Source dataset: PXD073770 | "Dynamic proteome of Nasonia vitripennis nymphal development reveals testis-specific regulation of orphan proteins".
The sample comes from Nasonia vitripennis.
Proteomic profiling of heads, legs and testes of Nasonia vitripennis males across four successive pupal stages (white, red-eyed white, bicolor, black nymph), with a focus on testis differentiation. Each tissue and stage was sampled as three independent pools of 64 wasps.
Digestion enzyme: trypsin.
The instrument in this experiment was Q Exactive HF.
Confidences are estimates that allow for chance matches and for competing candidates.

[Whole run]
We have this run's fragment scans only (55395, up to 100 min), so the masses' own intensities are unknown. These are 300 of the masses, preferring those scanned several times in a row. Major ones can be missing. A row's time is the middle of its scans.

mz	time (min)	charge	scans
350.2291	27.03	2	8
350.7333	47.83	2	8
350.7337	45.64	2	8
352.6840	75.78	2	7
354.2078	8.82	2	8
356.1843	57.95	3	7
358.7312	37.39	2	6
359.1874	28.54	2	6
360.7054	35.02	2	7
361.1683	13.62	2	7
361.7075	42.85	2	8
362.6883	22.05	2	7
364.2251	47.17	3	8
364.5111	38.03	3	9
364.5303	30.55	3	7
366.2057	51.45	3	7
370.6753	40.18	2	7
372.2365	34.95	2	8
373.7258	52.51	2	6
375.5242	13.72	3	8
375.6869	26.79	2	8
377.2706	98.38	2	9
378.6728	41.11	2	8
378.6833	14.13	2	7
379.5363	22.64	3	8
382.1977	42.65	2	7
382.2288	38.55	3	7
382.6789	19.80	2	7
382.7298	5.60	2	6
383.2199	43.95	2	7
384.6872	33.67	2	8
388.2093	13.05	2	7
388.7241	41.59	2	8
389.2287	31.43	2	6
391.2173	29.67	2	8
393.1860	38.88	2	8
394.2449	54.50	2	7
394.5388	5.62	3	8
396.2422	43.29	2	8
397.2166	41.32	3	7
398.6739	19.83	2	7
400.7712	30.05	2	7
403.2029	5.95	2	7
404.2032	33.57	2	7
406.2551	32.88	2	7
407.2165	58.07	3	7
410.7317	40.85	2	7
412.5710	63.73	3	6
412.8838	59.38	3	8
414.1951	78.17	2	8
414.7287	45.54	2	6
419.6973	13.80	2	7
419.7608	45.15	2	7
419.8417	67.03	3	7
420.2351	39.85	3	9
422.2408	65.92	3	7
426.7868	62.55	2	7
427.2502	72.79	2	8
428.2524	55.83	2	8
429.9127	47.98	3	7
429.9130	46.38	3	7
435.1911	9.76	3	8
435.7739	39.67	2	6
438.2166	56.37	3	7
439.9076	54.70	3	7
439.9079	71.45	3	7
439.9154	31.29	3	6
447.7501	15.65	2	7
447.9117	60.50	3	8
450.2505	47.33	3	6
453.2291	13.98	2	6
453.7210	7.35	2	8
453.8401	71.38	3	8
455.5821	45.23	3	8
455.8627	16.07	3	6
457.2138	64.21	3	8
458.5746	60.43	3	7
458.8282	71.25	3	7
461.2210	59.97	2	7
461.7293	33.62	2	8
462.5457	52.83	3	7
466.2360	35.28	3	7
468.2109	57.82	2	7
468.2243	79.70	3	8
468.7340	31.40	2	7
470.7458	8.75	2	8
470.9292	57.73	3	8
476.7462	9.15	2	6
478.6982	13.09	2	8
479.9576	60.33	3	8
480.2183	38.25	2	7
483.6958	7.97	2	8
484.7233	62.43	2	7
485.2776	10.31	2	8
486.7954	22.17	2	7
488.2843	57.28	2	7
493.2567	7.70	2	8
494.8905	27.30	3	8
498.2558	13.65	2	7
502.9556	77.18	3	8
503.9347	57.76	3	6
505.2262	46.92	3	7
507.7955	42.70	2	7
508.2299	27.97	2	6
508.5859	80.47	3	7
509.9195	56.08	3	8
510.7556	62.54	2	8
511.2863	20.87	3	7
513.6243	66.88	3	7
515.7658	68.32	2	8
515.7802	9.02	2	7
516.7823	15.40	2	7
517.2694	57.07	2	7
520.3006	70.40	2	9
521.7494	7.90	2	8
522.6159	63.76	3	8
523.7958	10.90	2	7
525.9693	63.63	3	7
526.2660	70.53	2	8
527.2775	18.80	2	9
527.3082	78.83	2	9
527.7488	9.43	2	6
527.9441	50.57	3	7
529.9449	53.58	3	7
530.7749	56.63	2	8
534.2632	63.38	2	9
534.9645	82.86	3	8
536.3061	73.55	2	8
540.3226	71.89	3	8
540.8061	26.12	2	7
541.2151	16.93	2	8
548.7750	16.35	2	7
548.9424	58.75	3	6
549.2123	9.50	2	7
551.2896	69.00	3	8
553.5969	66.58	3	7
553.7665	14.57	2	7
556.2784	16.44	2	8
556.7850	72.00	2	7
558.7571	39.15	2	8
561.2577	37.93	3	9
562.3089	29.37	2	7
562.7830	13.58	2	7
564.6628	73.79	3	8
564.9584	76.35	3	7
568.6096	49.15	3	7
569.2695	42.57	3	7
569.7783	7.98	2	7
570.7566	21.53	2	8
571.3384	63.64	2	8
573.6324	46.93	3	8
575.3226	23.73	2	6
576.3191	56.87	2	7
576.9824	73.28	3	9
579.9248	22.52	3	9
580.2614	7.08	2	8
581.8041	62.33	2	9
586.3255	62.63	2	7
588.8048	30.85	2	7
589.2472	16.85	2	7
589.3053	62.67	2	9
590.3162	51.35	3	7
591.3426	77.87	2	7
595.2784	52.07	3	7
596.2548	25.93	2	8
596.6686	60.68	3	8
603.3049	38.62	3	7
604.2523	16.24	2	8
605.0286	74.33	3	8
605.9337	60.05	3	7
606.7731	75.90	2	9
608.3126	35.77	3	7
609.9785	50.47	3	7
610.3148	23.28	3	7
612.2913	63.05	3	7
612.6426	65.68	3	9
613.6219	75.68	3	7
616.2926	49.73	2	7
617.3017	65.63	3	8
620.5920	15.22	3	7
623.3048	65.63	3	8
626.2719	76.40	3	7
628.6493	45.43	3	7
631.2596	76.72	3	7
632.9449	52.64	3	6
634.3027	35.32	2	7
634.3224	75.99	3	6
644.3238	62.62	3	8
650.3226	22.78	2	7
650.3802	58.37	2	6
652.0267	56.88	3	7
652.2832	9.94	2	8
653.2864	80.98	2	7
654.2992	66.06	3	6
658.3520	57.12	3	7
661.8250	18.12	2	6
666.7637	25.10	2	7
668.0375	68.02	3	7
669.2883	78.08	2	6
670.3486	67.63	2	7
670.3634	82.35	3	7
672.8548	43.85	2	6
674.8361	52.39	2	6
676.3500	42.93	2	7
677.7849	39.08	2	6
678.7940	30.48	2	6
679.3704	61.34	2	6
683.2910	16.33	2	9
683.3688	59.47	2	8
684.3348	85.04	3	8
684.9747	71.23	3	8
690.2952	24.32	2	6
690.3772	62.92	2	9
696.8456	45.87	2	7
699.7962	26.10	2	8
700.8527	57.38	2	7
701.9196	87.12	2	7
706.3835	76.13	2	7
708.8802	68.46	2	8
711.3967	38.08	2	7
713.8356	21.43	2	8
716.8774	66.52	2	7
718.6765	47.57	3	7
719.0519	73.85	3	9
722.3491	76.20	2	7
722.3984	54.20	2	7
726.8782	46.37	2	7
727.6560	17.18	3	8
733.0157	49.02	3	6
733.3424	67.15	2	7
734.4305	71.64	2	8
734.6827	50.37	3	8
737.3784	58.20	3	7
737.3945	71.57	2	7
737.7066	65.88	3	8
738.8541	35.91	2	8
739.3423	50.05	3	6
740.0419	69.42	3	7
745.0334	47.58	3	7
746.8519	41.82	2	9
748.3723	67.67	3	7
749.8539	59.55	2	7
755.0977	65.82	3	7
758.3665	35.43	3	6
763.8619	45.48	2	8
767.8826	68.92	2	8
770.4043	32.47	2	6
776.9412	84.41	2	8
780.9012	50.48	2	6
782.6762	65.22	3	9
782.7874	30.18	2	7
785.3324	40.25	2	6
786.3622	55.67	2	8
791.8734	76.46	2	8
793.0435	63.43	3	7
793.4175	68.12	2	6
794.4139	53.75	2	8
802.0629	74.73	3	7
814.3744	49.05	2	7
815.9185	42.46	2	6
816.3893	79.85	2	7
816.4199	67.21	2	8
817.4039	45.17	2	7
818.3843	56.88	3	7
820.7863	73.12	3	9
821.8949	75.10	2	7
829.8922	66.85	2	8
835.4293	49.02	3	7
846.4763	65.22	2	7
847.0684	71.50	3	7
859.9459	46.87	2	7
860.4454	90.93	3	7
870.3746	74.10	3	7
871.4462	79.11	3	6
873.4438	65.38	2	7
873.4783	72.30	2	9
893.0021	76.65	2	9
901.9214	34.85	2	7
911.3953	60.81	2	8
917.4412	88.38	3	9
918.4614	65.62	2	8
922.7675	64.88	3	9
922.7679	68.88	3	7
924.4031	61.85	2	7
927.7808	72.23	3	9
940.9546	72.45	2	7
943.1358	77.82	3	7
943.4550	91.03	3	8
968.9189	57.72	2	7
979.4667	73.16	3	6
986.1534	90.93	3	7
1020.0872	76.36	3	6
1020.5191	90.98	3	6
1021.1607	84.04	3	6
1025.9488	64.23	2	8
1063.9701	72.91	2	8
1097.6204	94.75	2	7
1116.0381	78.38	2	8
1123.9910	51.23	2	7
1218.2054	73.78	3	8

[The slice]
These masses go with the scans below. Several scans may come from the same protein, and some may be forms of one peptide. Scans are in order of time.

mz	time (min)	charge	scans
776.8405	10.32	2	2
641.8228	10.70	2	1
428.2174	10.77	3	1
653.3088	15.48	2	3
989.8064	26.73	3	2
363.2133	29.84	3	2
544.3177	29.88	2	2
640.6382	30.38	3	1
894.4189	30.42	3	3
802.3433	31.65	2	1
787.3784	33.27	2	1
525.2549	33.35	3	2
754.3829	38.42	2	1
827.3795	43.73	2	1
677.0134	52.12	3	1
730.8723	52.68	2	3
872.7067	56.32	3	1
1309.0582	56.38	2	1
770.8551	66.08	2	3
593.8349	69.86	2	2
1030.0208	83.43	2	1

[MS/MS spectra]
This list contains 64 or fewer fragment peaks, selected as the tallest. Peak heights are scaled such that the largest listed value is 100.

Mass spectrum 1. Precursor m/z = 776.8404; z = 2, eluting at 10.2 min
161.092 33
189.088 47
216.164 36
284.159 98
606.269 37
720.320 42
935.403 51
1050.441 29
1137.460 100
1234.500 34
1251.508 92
Best hit: STLNSDSQNSNEEK
Match confidence: confident
Alternatives: none
Protein: Uncharacterized protein (A0A7M7TDL7)
Labelled peaks: 161.092: a2, 189.088: b2, 284.159: b3-H2O, 606.269: y5, 720.320: y6, 935.403: y8, 1050.441: y9, 1137.460: y10, 1234.500: y11-NH3, 1251.508: y11

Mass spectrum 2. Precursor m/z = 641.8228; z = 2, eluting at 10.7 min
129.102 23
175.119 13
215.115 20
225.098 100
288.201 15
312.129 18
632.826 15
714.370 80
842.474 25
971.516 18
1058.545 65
Best hit: SHSEKPEAELR
Match confidence: confident
Alternatives: none
Protein: Uncharacterized protein (A0A7M7TDL7)
Labelled peaks: 175.119: y1, 225.098: b2, 288.201: y2, 312.129: b3, 632.826: prec-H2O++, 714.370: y6, 842.474: y7, 971.516: y8, 1058.545: y9

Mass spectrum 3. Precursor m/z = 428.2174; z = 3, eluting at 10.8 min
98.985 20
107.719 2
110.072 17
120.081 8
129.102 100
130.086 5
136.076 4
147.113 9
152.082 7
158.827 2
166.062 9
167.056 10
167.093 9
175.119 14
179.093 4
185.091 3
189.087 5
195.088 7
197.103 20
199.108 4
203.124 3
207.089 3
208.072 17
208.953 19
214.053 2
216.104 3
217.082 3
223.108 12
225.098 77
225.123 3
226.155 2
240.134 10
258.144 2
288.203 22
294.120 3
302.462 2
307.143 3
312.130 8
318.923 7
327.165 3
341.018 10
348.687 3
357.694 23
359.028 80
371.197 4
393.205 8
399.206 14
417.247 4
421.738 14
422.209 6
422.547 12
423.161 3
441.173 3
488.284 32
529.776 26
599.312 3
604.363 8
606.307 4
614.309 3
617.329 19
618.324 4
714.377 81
The same neutral mass as scan 2, in a different charge state and at about the same time. Shared peaks include scan 2's b2, b3, y1, y2 and y6.
Best hit: SHSEKPEAELR
Match confidence: confident
Alternatives: none
Protein: Uncharacterized protein (A0A7M7TDL7)
Labelled peaks: 110.072: imm. H, 175.119: y1, 189.087: int. SE-CO, 197.103: a2, 207.089: b2-H2O, 217.082: int. SE, 225.098: b2, 226.155: int. KP, 240.134: int. EK-H2O, 258.144: int. EK, 288.203: y2, 294.120: b3-H2O, 312.130: b3, 348.687: y6-H2O++, 357.694: y6++, 399.206: y10+++, 417.247: y3, 421.738: y7++, 422.209: prec-H2O+++, 422.547: prec-NH3+++, 423.161: b4-H2O, 441.173: b4, 488.284: y4, 529.776: y9++, 599.312: y5-H2O, 617.329: y5, 714.377: y6

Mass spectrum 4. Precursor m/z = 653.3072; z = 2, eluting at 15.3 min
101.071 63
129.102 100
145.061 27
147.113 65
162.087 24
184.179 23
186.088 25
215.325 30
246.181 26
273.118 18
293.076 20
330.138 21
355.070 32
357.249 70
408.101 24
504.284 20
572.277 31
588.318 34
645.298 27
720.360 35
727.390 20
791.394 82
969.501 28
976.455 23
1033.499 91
Best hit: SGQGGQASEM[+15.9949]PLK
Match confidence: confident
Alternatives: none
Protein: Uncharacterized protein (A0A7M7TDL7)
Labelled peaks: 101.071: imm. Q, 129.102: y1-H2O, 145.061: b2, 147.113: y1, 186.088: int. GQ, 273.118: b3, 330.138: b4, 357.249: y3, 504.284: y4, 572.277: y11-H2O++, 720.360: y6, 791.394: y7, 969.501: y10-CH4SO, 1033.499: y10

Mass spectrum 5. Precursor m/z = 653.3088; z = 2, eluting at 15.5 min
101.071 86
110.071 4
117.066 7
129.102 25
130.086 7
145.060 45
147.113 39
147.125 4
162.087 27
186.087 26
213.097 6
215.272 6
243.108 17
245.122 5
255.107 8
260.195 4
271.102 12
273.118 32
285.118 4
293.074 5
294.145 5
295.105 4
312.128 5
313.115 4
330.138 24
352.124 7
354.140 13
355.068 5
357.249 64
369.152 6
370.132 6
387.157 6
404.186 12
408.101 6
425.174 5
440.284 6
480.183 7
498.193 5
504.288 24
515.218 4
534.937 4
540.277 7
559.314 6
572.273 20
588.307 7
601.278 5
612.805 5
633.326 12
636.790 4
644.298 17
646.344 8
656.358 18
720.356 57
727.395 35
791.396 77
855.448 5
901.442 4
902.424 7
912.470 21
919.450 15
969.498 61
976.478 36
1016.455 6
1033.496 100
The same precursor as scan 4 and at about the same time. The peaks in common include that scan's b3, b4, y1, y3, y4, y6, y7 and y10.
Best hit: SGQGGQASEM[+15.9949]PLK
Match confidence: confident
Alternatives: none
Protein: Uncharacterized protein (A0A7M7TDL7)
Labelled peaks: 101.071: imm. Q, 117.066: a2, 129.102: y1-H2O, 130.086: y1-NH3, 145.060: b2, 147.113: y1, 186.087: int. GQ, 243.108: int. GQG, 245.122: a3, 255.107: b3-H2O, 260.195: y2, 273.118: b3, 312.128: b4-H2O, 313.115: b4-NH3, 330.138: b4, 357.249: y3, 369.152: b5-H2O, 370.132: b5-NH3, 387.157: b5, 440.284: y4-CH4SO, 498.193: b6-NH3, 504.288: y4, 515.218: b6, 572.273: y11-H2O++, 601.278: y12-NH3++, 633.326: y5, 644.298: prec-H2O++, 656.358: y6-CH4SO, 720.356: y6, 727.395: y7-CH4SO, 791.396: y7, 855.448: y8-CH4SO, 901.442: y8-H2O, 902.424: y8-NH3, 912.470: y9-CH4SO, 919.450: y8, 969.498: y10-CH4SO, 976.478: y9, 1016.455: y10-NH3, 1033.496: y10

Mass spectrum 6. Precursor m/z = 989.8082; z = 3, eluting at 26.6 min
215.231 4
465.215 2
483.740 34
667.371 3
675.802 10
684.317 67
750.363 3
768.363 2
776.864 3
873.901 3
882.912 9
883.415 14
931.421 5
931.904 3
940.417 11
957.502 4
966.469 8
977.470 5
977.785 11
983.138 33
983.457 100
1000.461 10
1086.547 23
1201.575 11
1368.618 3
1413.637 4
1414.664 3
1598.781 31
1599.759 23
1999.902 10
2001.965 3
Best hit: QRRPEPSDSQADGKPDDEGAAVGAAVGER as its M+2 isotope
Match confidence: probable
Alternatives: none
Protein: Uncharacterized protein (A0A7M7TDL7)
Labelled peaks: 483.740: b8++, 667.371: b5, 675.802: b12-NH3++, 684.317: b12++, 768.363: b14-NH3++, 776.864: b14++, 873.901: b16-H2O++, 882.912: b16++, 883.415: b16++ isotope, 931.421: b17-H2O++, 931.904: b17-NH3++, 940.417: b17++, 957.502: y11, 966.469: b8, 983.138: prec-H2O+++, 983.457: prec-NH3+++, 1000.461: y21++, 1086.547: y12, 1201.575: y13, 1413.637: y15, 1598.781: y17, 1999.902: y21

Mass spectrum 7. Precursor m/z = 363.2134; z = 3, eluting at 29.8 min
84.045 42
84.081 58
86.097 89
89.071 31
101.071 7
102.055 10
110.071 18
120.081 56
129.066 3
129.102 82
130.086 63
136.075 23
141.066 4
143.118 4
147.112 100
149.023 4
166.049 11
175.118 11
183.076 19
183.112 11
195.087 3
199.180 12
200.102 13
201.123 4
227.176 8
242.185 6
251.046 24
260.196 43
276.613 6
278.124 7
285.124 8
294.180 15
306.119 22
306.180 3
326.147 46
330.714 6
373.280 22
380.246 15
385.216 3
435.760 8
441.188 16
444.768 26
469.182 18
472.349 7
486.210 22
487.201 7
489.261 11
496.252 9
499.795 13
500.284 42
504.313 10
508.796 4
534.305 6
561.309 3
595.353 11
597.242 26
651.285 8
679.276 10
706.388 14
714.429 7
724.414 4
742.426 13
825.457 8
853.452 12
Best hit: AQEVRPLFK
Match confidence: confident
Alternatives: none
Protein: Uncharacterized protein (A0A7M7TDL7)
Labelled peaks: 84.045: imm. E-H2O, 84.081: imm. K-NH3, 86.097: imm. L/I, 101.071: imm. Q, 102.055: imm. E, 120.081: imm. F, 129.102: y1-H2O, 130.086: y1-NH3, 147.112: y1, 183.076: b2-NH3, 200.102: b2, 294.180: y2, 330.714: y5++, 380.246: y6++, 385.216: int. EVR, 435.760: y7-H2O++, 444.768: y7++, 499.795: y8-H2O++, 500.284: y8-NH3++, 504.313: y4, 508.796: y8++

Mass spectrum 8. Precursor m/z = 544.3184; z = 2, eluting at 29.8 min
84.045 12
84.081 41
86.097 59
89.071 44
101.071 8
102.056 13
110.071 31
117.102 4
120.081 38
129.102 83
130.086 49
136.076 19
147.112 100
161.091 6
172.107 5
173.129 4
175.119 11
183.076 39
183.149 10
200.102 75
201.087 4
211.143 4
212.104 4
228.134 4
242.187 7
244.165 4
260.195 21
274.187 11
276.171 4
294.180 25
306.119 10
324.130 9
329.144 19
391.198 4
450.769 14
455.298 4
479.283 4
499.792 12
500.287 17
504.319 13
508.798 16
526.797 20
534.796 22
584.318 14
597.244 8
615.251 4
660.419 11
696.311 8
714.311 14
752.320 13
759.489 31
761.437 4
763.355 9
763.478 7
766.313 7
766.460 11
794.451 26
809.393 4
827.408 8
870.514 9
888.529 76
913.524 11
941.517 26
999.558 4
The same neutral mass as scan 7, at another charge and at about the same time. The peaks in common include scan 7's b2, y1, y2, y4 and y8++.
Best hit: AQEVRPLFK
Match confidence: confident
Alternatives: none
Protein: Uncharacterized protein (A0A7M7TDL7)
Labelled peaks: 84.045: imm. E-H2O, 84.081: imm. K-NH3, 86.097: imm. L/I, 101.071: imm. Q, 102.056: imm. E, 120.081: imm. F, 129.102: y1-H2O, 130.086: y1-NH3, 147.112: y1, 172.107: a2, 183.076: b2-NH3, 183.149: int. PL-CO, 200.102: b2, 211.143: int. PL, 276.171: y2-H2O, 294.180: y2, 329.144: b3, 499.792: y8-H2O++, 500.287: y8-NH3++, 504.319: y4, 508.798: y8++, 584.318: b5, 660.419: y5, 759.489: y6, 766.460: a7, 794.451: b7, 870.514: y7-H2O, 888.529: y7, 913.524: a8, 941.517: b8, 999.558: y8-NH3

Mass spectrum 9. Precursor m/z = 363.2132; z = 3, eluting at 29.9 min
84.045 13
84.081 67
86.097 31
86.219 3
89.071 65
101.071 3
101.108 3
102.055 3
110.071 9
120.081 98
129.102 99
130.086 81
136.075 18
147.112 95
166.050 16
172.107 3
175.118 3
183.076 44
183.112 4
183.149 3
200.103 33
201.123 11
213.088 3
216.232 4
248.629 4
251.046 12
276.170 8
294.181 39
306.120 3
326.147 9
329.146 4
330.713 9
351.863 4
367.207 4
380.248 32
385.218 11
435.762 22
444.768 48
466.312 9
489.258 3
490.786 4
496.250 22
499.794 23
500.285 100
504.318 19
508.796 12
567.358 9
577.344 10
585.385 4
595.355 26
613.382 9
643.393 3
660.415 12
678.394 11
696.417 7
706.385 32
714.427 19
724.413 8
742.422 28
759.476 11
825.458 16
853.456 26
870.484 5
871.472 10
Same precursor as scan 7 and at about the same time. Recurring here: that scan's b2, y1, y2, y4, y5++, y6++, y7++ and y8++.
Best hit: AQEVRPLFK
Match confidence: confident
Alternatives: none
Protein: Uncharacterized protein (A0A7M7TDL7)
Labelled peaks: 84.045: imm. E-H2O, 84.081: imm. K-NH3, 86.097: imm. L/I, 101.071: imm. Q, 101.108: imm. K, 102.055: imm. E, 120.081: imm. F, 129.102: y1-H2O, 130.086: y1-NH3, 147.112: y1, 172.107: a2, 183.076: b2-NH3, 200.103: b2, 276.170: y2-H2O, 294.181: y2, 329.146: b3, 330.713: y5++, 367.207: int. EVR-H2O, 380.248: y6++, 385.218: int. EVR, 435.762: y7-H2O++, 444.768: y7++, 466.312: int. VRPL, 499.794: y8-H2O++, 500.285: y8-NH3++, 504.318: y4, 508.796: y8++, 643.393: y5-NH3, 660.415: y5

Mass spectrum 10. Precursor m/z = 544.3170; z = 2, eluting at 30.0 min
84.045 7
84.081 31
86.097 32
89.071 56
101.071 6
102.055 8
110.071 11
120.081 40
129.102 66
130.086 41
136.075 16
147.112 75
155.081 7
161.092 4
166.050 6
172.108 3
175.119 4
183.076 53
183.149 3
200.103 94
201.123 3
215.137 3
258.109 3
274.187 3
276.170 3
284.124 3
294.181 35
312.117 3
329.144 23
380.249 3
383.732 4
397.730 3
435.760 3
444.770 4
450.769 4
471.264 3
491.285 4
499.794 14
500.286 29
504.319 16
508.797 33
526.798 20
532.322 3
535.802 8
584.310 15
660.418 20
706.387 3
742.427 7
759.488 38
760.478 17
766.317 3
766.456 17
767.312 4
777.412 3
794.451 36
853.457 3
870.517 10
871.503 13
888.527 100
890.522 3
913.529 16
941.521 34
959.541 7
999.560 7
Same neutral mass as scan 7, at another charge and at about the same time. The peaks in common include scan 7's b2, y1, y2, y4, y6++, y7++ and y8++.
Best hit: AQEVRPLFK
Match confidence: confident
Alternatives: none
Protein: Uncharacterized protein (A0A7M7TDL7)
Labelled peaks: 84.045: imm. E-H2O, 84.081: imm. K-NH3, 86.097: imm. L/I, 101.071: imm. Q, 102.055: imm. E, 120.081: imm. F, 129.102: y1-H2O, 130.086: y1-NH3, 147.112: y1, 172.108: a2, 183.076: b2-NH3, 200.103: b2, 258.109: int. QE, 276.170: y2-H2O, 294.181: y2, 312.117: b3-NH3, 329.144: b3, 380.249: y6++, 397.730: b7++, 435.760: y7-H2O++, 444.770: y7++, 471.264: b8++, 499.794: y8-H2O++, 500.286: y8-NH3++, 504.319: y4, 508.797: y8++, 535.802: prec-NH3++, 584.310: b5, 660.418: y5, 759.488: y6, 766.456: a7, 794.451: b7, 870.517: y7-H2O, 871.503: y7-NH3, 888.527: y7, 913.529: a8, 941.521: b8, 999.560: y8-NH3

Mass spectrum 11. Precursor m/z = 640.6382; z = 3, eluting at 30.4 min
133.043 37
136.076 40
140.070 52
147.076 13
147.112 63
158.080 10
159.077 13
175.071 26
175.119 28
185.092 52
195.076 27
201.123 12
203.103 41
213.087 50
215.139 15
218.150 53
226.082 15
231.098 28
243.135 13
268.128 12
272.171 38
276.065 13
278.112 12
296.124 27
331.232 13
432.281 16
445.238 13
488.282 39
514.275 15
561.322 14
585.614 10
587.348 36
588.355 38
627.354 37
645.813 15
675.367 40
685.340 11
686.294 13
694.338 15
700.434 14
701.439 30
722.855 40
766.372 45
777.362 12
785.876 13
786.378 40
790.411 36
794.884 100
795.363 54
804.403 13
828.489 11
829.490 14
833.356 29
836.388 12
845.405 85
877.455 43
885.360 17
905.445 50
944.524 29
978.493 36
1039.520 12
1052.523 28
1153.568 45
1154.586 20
Best hit: ETTGSGPHTFTENETIAK
Match confidence: confident
Alternatives: none
Protein: Vacuolar protein sorting-associated protein 26 (A0A7M7T6N9)
Labelled peaks: 147.112: y1, 159.077: int. TG, 201.123: y2-NH3, 203.103: a2, 213.087: b2-H2O, 215.139: int. TI, 218.150: y2, 231.098: b2, 331.232: y3, 432.281: y4, 561.322: y5, 645.813: y11++, 675.367: y6, 685.340: y12-H2O++, 694.338: y12++, 722.855: y13++, 766.372: y14++, 785.876: y15-H2O++, 786.378: y15-NH3++, 794.884: y15++, 804.403: y7, 845.405: y16++, 905.445: y8, 1052.523: y9, 1153.568: y10
Probable second peptide in the scan: SSC[+57.0215]DQLVANGVK/2 at m/z 639.31, with 175.071: b2, 488.282: y5, 587.348: y6, 700.434: y7, 828.489: y8

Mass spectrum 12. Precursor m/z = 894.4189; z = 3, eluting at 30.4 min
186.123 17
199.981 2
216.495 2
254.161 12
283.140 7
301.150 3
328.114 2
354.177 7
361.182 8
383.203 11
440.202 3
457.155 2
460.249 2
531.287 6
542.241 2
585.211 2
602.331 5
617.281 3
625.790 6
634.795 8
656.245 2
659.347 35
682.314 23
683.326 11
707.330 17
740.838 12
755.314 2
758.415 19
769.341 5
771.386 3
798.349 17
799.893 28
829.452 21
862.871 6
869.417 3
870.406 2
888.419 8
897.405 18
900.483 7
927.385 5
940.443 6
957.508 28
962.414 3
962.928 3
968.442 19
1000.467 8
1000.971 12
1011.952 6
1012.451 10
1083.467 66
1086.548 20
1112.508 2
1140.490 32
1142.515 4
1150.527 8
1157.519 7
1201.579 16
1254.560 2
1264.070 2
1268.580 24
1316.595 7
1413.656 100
Best hit: RPEPSDSQADGKPDDEGAAVGAAVGER
Match confidence: confident
Alternatives: none
Protein: Uncharacterized protein (A0A7M7TDL7)
Labelled peaks: 186.123: int. GK, 254.161: b2, 301.150: int. DGK, 328.114: int. PDD, 361.182: y3, 383.203: b3, 440.202: b8-H2O++, 457.155: int. PDDE, 460.249: y4, 531.287: y5, 542.241: b10++, 585.211: int. PDDEGA, 602.331: y6, 625.790: b12-H2O++, 634.795: b12++, 659.347: y7, 682.314: b6, 683.326: b13++, 707.330: y15++, 740.838: b14++, 758.415: y8, 769.341: b7, 771.386: y16++, 798.349: b15++, 799.893: y17++, 829.452: y9, 862.871: b16++, 888.419: prec-H2O+++, 897.405: b8, 900.483: y10, 940.443: a9, 957.508: y11, 962.414: b19++, 968.442: b9, 1000.467: y21++, 1000.971: y21++ isotope, 1011.952: b20++, 1012.451: b20++ isotope, 1083.467: b10, 1086.548: y12, 1140.490: b11, 1201.579: y13, 1254.560: y26-NH3++, 1268.580: b12, 1316.595: y14, 1413.656: y15

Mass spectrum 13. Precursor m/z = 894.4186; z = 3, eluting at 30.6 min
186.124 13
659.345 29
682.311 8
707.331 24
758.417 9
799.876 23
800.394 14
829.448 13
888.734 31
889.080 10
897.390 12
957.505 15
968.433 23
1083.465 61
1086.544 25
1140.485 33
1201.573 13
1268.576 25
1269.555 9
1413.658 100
Same precursor as scan 12 and at about the same time. Recurring here: that scan's y8, y9, y11, y12, y13, y15, y15++ and y17++.
Best hit: RPEPSDSQADGKPDDEGAAVGAAVGER
Match confidence: probable
Alternatives: none
Protein: Uncharacterized protein (A0A7M7TDL7)
Labelled peaks: 186.124: int. GK, 659.345: y7, 682.311: b6, 707.331: y15++, 758.417: y8, 799.876: y17++, 829.448: y9, 888.734: prec-NH3+++, 897.390: b8, 957.505: y11, 968.433: b9, 1083.465: b10, 1086.544: y12, 1140.485: b11, 1201.573: y13, 1268.576: b12, 1413.658: y15

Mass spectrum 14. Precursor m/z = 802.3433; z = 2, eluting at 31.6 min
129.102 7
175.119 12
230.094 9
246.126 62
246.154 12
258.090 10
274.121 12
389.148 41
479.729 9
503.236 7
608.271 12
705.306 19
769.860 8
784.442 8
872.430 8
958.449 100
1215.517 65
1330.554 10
Best hit: no reliable match

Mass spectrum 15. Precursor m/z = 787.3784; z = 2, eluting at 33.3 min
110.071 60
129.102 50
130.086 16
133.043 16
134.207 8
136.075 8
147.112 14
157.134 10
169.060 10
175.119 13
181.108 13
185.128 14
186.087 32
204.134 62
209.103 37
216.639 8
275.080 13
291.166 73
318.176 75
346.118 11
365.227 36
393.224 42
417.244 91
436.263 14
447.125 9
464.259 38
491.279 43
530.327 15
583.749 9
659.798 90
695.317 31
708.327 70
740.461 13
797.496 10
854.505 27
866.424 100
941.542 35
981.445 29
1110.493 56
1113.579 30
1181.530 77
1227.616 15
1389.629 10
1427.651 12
Best hit: ALAHAEDPYDTVSGK
Match confidence: confident
Alternatives: none
Protein: Nucleoside phosphorylase domain-containing protein (100123316, A0A7M7ITM4)
Labelled peaks: 110.071: imm. H, 129.102: y1-H2O, 130.086: y1-NH3, 136.075: imm. Y, 147.112: y1, 157.134: a2, 181.108: int. AH-CO, 185.128: b2, 204.134: y2, 209.103: int. AH, 291.166: y3, 365.227: a4, 393.224: b4, 436.263: a5, 464.259: b5, 491.279: y5, 659.798: y12++, 695.317: y13++, 708.327: b7, 866.424: y8, 981.445: y9, 1110.493: y10, 1181.530: y11, 1389.629: y13, 1427.651: b14

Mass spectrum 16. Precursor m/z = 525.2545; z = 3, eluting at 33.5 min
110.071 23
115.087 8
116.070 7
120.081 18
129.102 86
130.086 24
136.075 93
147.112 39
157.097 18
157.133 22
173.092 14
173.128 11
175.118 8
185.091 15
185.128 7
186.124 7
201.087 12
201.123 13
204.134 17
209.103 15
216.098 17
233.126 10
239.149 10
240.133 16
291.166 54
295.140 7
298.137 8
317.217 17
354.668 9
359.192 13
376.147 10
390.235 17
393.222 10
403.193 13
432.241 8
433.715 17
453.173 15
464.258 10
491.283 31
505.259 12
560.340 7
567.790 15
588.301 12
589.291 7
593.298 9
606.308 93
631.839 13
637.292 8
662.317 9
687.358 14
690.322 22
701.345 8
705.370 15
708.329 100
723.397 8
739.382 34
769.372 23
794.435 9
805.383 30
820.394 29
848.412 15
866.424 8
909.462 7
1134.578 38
The same neutral mass as scan 15, in a different charge state and at about the same time. The peaks in common include scan 15's b4, b5, b7, y1, y2, y3, y5 and y8.
Best hit: ALAHAEDPYDTVSGK
Match confidence: confident
Alternatives: none
Protein: Nucleoside phosphorylase domain-containing protein (100123316, A0A7M7ITM4)
Labelled peaks: 110.071: imm. H, 129.102: y1-H2O, 130.086: y1-NH3, 136.075: imm. Y, 147.112: y1, 157.133: a2, 173.092: int. AE-CO, 173.128: int. TV-CO, 185.128: b2, 186.124: y2-H2O, 201.087: int. AE, 201.123: int. TV, 204.134: y2, 209.103: int. AH, 291.166: y3, 354.668: b7++, 376.147: int. DPY, 390.235: y4, 393.222: b4, 403.193: b8++, 433.715: y8++, 453.173: int. HAED, 464.258: b5, 491.283: y5, 588.301: y6-H2O, 593.298: b6, 606.308: y6, 690.322: b7-H2O, 708.329: b7, 769.372: y7, 805.383: b8, 848.412: y8-H2O, 866.424: y8

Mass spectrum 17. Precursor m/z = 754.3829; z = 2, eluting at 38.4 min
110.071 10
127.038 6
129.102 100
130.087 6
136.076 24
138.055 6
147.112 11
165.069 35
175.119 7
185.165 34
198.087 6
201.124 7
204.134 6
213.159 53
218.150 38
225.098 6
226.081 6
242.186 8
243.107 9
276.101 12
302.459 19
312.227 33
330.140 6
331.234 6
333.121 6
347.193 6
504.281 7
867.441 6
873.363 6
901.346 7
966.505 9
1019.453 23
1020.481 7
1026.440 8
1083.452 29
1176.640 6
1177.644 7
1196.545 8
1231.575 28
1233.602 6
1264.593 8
Best hit: VLVIGGGTGGC[+57.0215]TM[+15.9949]AAK
Match confidence: probable
Alternatives: none
Protein: Sulfide:quinone oxidoreductase, mitochondrial (A0A7M7G480)
Labelled peaks: 129.102: y1-H2O, 130.087: y1-NH3, 147.112: y1, 185.165: a2, 201.124: y2-NH3, 213.159: b2, 218.150: y2, 312.227: b3, 1019.453: y12-CH4SO, 1026.440: y11, 1083.452: y12, 1196.545: y13

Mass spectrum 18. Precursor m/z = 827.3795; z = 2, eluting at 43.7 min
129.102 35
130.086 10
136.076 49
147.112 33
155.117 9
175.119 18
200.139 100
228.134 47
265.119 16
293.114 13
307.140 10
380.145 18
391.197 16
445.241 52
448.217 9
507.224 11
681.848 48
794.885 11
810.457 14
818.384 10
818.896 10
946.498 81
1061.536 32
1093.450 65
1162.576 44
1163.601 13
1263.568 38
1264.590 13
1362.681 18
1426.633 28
Best hit: NIYGLGDC[+57.0215]TNTPNSK
Match confidence: probable
Alternatives: none
Protein: Sulfide:quinone oxidoreductase, mitochondrial (A0A7M7G480)
Labelled peaks: 129.102: y1-H2O, 130.086: y1-NH3, 136.076: imm. Y, 147.112: y1, 200.139: a2, 228.134: b2, 391.197: b3, 445.241: y4, 448.217: b4, 818.384: prec-H2O++, 1093.450: y10, 1263.568: y12, 1426.633: y13
Probable second peptide in the scan: YESLTDPTKLEAC[+57.0215]K/2 at m/z 827.90, with 293.114: b2, 380.145: b3, 507.224: y4, 946.498: y8, 1061.536: y9, 1162.576: y10

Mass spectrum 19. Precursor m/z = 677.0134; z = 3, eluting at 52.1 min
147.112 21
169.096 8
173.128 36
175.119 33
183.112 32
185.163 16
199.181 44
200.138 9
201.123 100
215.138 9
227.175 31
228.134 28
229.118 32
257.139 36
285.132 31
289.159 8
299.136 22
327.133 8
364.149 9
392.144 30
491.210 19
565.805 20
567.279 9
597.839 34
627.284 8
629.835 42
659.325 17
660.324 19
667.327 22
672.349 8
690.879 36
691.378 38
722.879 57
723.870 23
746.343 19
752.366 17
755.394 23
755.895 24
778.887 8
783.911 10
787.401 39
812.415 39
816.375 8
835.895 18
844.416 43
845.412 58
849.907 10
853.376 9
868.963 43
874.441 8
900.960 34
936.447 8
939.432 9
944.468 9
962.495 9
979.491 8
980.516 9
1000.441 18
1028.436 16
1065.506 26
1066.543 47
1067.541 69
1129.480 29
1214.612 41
Best hit: EVLNEWQM[+15.9949]RPQQLVSR
Match confidence: probable
Alternatives: none
Protein: Nucleoside phosphorylase domain-containing protein (100123316, A0A7M7ITM4)
Labelled peaks: 175.119: y1, 201.123: a2, 229.118: b2, 565.805: y9++, 567.279: b5-H2O, 597.839: y10-CH4SO++, 629.835: y10++, 690.879: y11-CH4SO++, 691.378: y11-CH4SO++ isotope, 722.879: y11++, 755.394: y12-CH4SO++, 755.895: y12-CH4SO++ isotope, 778.887: y12-NH3++, 787.401: y12++, 812.415: y13-CH4SO++, 835.895: y13-NH3++, 844.416: y13++, 868.963: y14-CH4SO++, 900.960: y14++, 1028.436: b8-H2O

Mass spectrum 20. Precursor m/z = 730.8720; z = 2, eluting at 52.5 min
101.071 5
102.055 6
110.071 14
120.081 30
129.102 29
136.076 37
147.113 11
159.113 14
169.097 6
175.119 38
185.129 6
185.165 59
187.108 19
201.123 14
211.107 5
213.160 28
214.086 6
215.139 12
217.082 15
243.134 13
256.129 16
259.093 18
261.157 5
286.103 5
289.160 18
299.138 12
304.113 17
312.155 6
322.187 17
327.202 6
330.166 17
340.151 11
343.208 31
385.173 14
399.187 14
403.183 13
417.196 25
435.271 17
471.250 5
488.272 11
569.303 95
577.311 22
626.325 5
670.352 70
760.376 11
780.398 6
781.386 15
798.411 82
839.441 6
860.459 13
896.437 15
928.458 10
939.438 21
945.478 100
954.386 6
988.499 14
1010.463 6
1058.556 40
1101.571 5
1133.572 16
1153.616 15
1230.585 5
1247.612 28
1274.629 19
Best hit: VSSELFQTPEPAR
Match confidence: confident
Alternatives: none
Protein: Uncharacterized protein (A0A7M7TDL7)
Labelled peaks: 101.071: imm. Q, 102.055: imm. E, 120.081: imm. F, 159.113: a2, 169.097: b2-H2O, 175.119: y1, 187.108: b2, 215.139: int. EL-CO, 217.082: int. SE, 243.134: int. EL, 256.129: b3-H2O, 286.103: int. SSE-H2O, 304.113: int. SSE, 312.155: int. SEL-H2O, 330.166: int. SEL, 343.208: y3, 385.173: b4-H2O, 403.183: b4, 417.196: int. SSEL, 569.303: y5, 670.352: y6, 780.398: y7-H2O, 781.386: y7-NH3, 798.411: y7, 928.458: y8-NH3, 945.478: y8, 1058.556: y9, 1274.629: y11

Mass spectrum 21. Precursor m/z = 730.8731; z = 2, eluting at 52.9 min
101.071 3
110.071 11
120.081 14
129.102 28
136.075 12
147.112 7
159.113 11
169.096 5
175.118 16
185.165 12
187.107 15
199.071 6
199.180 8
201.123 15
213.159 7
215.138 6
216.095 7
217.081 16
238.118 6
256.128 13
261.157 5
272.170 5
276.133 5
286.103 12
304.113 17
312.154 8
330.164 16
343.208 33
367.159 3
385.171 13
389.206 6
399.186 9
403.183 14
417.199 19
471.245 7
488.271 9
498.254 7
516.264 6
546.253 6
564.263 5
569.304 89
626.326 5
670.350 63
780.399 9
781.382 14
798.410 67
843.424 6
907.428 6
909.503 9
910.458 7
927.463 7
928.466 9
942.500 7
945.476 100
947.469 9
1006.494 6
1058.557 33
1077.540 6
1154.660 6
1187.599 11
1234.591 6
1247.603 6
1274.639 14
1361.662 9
The same precursor as scan 20 and at about the same time. The peaks in common include scan 20's y1, y3, y5, y6, y7, y8, y9 and y11.
Best hit: VSSELFQTPEPAR
Match confidence: confident
Alternatives: none
Protein: Uncharacterized protein (A0A7M7TDL7)
Labelled peaks: 101.071: imm. Q, 120.081: imm. F, 159.113: a2, 169.096: b2-H2O, 175.118: y1, 187.107: b2, 199.071: int. SE-H2O, 217.081: int. SE, 256.128: b3-H2O, 261.157: int. LF, 276.133: int. FQ, 286.103: int. SSE-H2O, 304.113: int. SSE, 312.154: int. SEL-H2O, 330.164: int. SEL, 343.208: y3, 385.171: b4-H2O, 403.183: b4, 417.199: int. SSEL, 488.271: a5, 498.254: b5-H2O, 516.264: b5, 569.304: y5, 670.350: y6, 780.399: y7-H2O, 781.382: y7-NH3, 798.410: y7, 927.463: y8-H2O, 945.476: y8, 1058.557: y9, 1187.599: y10, 1274.639: y11, 1361.662: y12

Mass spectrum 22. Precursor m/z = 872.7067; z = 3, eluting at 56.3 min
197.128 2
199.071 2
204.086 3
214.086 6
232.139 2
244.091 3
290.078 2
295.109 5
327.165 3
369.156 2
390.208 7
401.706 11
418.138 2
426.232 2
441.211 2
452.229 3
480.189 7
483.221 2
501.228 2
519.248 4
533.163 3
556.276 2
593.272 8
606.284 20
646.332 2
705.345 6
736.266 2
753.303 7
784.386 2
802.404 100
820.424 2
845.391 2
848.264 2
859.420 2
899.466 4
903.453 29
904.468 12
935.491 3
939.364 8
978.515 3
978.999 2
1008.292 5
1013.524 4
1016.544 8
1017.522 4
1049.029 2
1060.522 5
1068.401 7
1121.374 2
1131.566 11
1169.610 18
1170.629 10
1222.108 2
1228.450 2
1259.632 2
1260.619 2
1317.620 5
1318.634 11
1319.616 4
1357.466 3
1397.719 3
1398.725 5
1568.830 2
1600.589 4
Best hit: FM[+15.9949]GQLC[+57.0215]GEEC[+57.0215]EQDLTPVSESAGR
Match confidence: confident
Alternatives: none
Protein: Uncharacterized protein (A0A7M7TDL7)
Labelled peaks: 197.128: int. PV, 232.139: y2, 244.091: int. QD, 290.078: int. EC[+57.0215], 295.109: b2, 390.208: y4, 401.706: y8++, 418.138: int. C[+57.0215]EQ, 452.229: y9++, 480.189: b4, 519.248: y5, 533.163: int. C[+57.0215]EQD, 593.272: b5, 606.284: y6, 705.345: y7, 736.266: b6-NH3, 753.303: b6, 784.386: y8-H2O, 802.404: y8, 903.453: y9, 939.364: b8, 1016.544: y10, 1068.401: b9, 1131.566: y11, 1228.450: b10, 1259.632: y12, 1357.466: b11, 1600.589: b13

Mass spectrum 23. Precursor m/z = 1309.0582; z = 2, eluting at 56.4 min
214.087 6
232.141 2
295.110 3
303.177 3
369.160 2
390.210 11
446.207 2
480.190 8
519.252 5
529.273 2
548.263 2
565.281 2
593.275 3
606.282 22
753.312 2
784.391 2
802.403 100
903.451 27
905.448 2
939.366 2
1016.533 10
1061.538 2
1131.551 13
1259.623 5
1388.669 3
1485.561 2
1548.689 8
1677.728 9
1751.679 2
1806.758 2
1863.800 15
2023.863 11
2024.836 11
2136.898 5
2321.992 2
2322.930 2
Best hit: FM[+15.9949]GQLC[+57.0215]GEEC[+57.0215]EQDLTPVSESAGR as its M+1 isotope
Match confidence: confident
Alternatives: none
Protein: Uncharacterized protein (A0A7M7TDL7)
Labelled peaks: 232.141: y2, 295.110: b2, 303.177: y3, 390.210: y4, 446.207: int. M[+15.9949]GQL, 480.190: b4, 519.252: y5, 529.273: b5-CH4SO, 565.281: a5, 593.275: b5, 606.282: y6, 753.312: b6, 784.391: y8-H2O, 802.403: y8, 903.451: y9, 939.366: b8, 1016.533: y10, 1131.551: y11, 1259.623: y12, 1388.669: y13, 1485.561: b12, 1548.689: y14, 1677.728: y15, 1806.758: y16, 1863.800: y17, 2136.898: y19, 2321.992: y21

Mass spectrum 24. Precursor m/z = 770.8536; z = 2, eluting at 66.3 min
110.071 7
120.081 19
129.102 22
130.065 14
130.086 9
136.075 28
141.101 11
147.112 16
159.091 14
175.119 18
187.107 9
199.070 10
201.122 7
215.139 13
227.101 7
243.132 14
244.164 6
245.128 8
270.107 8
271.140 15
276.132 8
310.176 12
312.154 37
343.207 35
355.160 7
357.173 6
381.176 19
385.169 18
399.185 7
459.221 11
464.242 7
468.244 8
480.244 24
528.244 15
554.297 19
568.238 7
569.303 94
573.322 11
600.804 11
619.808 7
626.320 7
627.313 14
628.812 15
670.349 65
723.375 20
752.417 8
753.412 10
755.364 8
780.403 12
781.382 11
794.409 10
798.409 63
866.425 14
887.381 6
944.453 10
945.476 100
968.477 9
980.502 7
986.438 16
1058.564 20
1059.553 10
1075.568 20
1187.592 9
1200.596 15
Compared with scan 21, the neutral mass is about 79.96 Da heavier. Shared peaks include that scan's y1, y3, y5, y6, y7, y8, y9 and y10.
Best hit: VSS[+79.9663]ELFQTPEPAR
Match confidence: probable
Alternatives: none
Protein: Uncharacterized protein (A0A7M7TDL7)
Labelled peaks: 120.081: imm. F, 175.119: y1, 187.107: b2, 215.139: int. EL-CO, 227.101: int. PE, 243.132: int. EL, 276.132: int. FQ, 343.207: y3, 385.169: b4-H3PO4, 569.303: y5, 628.812: y11-H3PO4++, 670.349: y6, 780.403: y7-H2O, 781.382: y7-NH3, 798.409: y7, 945.476: y8, 1058.564: y9, 1187.592: y10

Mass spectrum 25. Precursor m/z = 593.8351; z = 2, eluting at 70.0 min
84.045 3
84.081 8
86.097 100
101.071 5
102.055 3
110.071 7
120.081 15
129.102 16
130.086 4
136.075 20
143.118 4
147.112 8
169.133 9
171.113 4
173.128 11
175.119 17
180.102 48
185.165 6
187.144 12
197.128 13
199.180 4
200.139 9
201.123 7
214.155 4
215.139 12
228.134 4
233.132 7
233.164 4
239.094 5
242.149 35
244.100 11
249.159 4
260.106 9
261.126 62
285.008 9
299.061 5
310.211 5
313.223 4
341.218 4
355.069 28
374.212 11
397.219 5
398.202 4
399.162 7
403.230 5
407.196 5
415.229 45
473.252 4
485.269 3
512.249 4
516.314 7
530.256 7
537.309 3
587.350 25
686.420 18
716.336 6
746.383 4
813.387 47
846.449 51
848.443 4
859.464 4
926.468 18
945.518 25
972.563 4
Best hit: AGIVC[+57.0215]VALLDR
Match confidence: confident
Alternatives: none
Protein: Nucleoside phosphorylase domain-containing protein (100123316, A0A7M7ITM4)
Labelled peaks: 86.097: imm. L/I, 101.071: a2, 175.119: y1, 214.155: a3, 242.149: b3, 313.223: a4, 341.218: b4, 403.230: y3, 516.314: y4, 587.350: y5, 686.420: y6, 846.449: y7, 945.518: y8
Probable second peptide in the scan: IM[+15.9949]LPWDPNGK/2 at m/z 593.80, with 147.112: y1, 261.126: b2, 374.212: b3, 415.229: y4, 530.256: y5, 716.336: y6, 813.387: y7, 926.468: y8

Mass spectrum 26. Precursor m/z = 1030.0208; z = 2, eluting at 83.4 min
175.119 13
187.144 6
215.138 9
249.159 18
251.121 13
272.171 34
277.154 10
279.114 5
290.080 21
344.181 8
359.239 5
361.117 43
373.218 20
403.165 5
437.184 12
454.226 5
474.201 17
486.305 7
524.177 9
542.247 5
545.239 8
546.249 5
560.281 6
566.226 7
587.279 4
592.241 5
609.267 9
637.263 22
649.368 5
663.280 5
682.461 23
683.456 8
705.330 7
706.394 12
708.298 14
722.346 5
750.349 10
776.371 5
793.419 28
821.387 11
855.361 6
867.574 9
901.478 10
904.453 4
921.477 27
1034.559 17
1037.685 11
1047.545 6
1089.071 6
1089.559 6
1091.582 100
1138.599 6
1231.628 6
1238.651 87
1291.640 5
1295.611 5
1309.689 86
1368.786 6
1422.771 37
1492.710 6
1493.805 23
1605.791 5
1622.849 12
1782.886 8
Best hit: YIC[+57.0215]EALAFGLQSGYLTPR
Match confidence: confident
Alternatives: none
Protein: Uncharacterized protein (A0A7M7TDL7)
Labelled peaks: 175.119: y1, 187.144: int. LT-CO, 215.138: int. LT, 249.159: a2, 272.171: y2, 277.154: b2, 290.080: int. C[+57.0215]E, 361.117: int. C[+57.0215]EA, 373.218: y3, 403.165: int. IC[+57.0215]E, 437.184: b3, 474.201: int. IC[+57.0215]EA, 486.305: y4, 566.226: b4, 609.267: a5, 637.263: b5, 649.368: y5, 706.394: y6, 750.349: b6, 793.419: y7, 821.387: b7, 904.453: y8-NH3, 921.477: y8, 1034.559: y9, 1091.582: y10, 1238.651: y11, 1309.689: y12, 1422.771: y13, 1493.805: y14, 1622.849: y15, 1782.886: y16

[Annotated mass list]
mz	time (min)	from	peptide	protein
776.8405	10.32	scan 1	STLNSDSQNSNEEK	Uncharacterized protein (A0A7M7TDL7)
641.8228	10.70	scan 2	SHSEKPEAELR	Uncharacterized protein (A0A7M7TDL7)
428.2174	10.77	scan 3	SHSEKPEAELR	Uncharacterized protein (A0A7M7TDL7)
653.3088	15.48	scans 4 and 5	SGQGGQASEM[+15.9949]PLK	Uncharacterized protein (A0A7M7TDL7)
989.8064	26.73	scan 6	QRRPEPSDSQADGKPDDEGAAVGAAVGER as its M+2 isotope	Uncharacterized protein (A0A7M7TDL7)
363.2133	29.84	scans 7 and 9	AQEVRPLFK	Uncharacterized protein (A0A7M7TDL7)
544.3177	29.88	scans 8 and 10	AQEVRPLFK	Uncharacterized protein (A0A7M7TDL7)
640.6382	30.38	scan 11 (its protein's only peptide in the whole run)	ETTGSGPHTFTENETIAK	Vacuolar protein sorting-associated protein 26 (A0A7M7T6N9) (rests on one peptide)
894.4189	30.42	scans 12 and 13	RPEPSDSQADGKPDDEGAAVGAAVGER	Uncharacterized protein (A0A7M7TDL7)
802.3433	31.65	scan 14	unknown	-
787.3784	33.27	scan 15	ALAHAEDPYDTVSGK	Nucleoside phosphorylase domain-containing protein (A0A7M7ITM4)
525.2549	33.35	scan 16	ALAHAEDPYDTVSGK	Nucleoside phosphorylase domain-containing protein (A0A7M7ITM4)
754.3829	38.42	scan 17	VLVIGGGTGGC[+57.0215]TM[+15.9949]AAK	Sulfide:quinone oxidoreductase, mitochondrial (A0A7M7G480)
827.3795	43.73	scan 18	NIYGLGDC[+57.0215]TNTPNSK	Sulfide:quinone oxidoreductase, mitochondrial (A0A7M7G480)
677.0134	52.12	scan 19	EVLNEWQM[+15.9949]RPQQLVSR	Nucleoside phosphorylase domain-containing protein (A0A7M7ITM4)
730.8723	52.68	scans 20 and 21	VSSELFQTPEPAR	Uncharacterized protein (A0A7M7TDL7)
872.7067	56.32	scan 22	FM[+15.9949]GQLC[+57.0215]GEEC[+57.0215]EQDLTPVSESAGR	Uncharacterized protein (A0A7M7TDL7)
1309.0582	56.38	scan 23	FM[+15.9949]GQLC[+57.0215]GEEC[+57.0215]EQDLTPVSESAGR as its M+1 isotope	Uncharacterized protein (A0A7M7TDL7)
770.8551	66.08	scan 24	VSS[+79.9663]ELFQTPEPAR	Uncharacterized protein (A0A7M7TDL7)
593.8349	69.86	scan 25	AGIVC[+57.0215]VALLDR	Nucleoside phosphorylase domain-containing protein (A0A7M7ITM4)
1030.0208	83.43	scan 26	YIC[+57.0215]EALAFGLQSGYLTPR	Uncharacterized protein (A0A7M7TDL7)

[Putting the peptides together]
- Scans 1, 2, 3, 4, 5, 6, 7, 8, 9, 10, 12, 13, 20, 21, 22, 23, 24 and 26: 9 peptides of Uncharacterized protein (A0A7M7TDL7). These scans cover residues 24-55, 109-121, 130-147, 156-168, 192-220, 261-271 and 310-323 of its 347 residues.
- Scans 15, 16, 19 and 25: 3 peptides of Nucleoside phosphorylase domain-containing protein (100123316, A0A7M7ITM4). These scans cover residues 192-206, 265-275 and 286-301 of its 341 residues.
- Scans 17 and 18: 2 peptides of Sulfide:quinone oxidoreductase, mitochondrial (A0A7M7G480). These scans cover residues 34-49 and 323-337 of its 453 residues.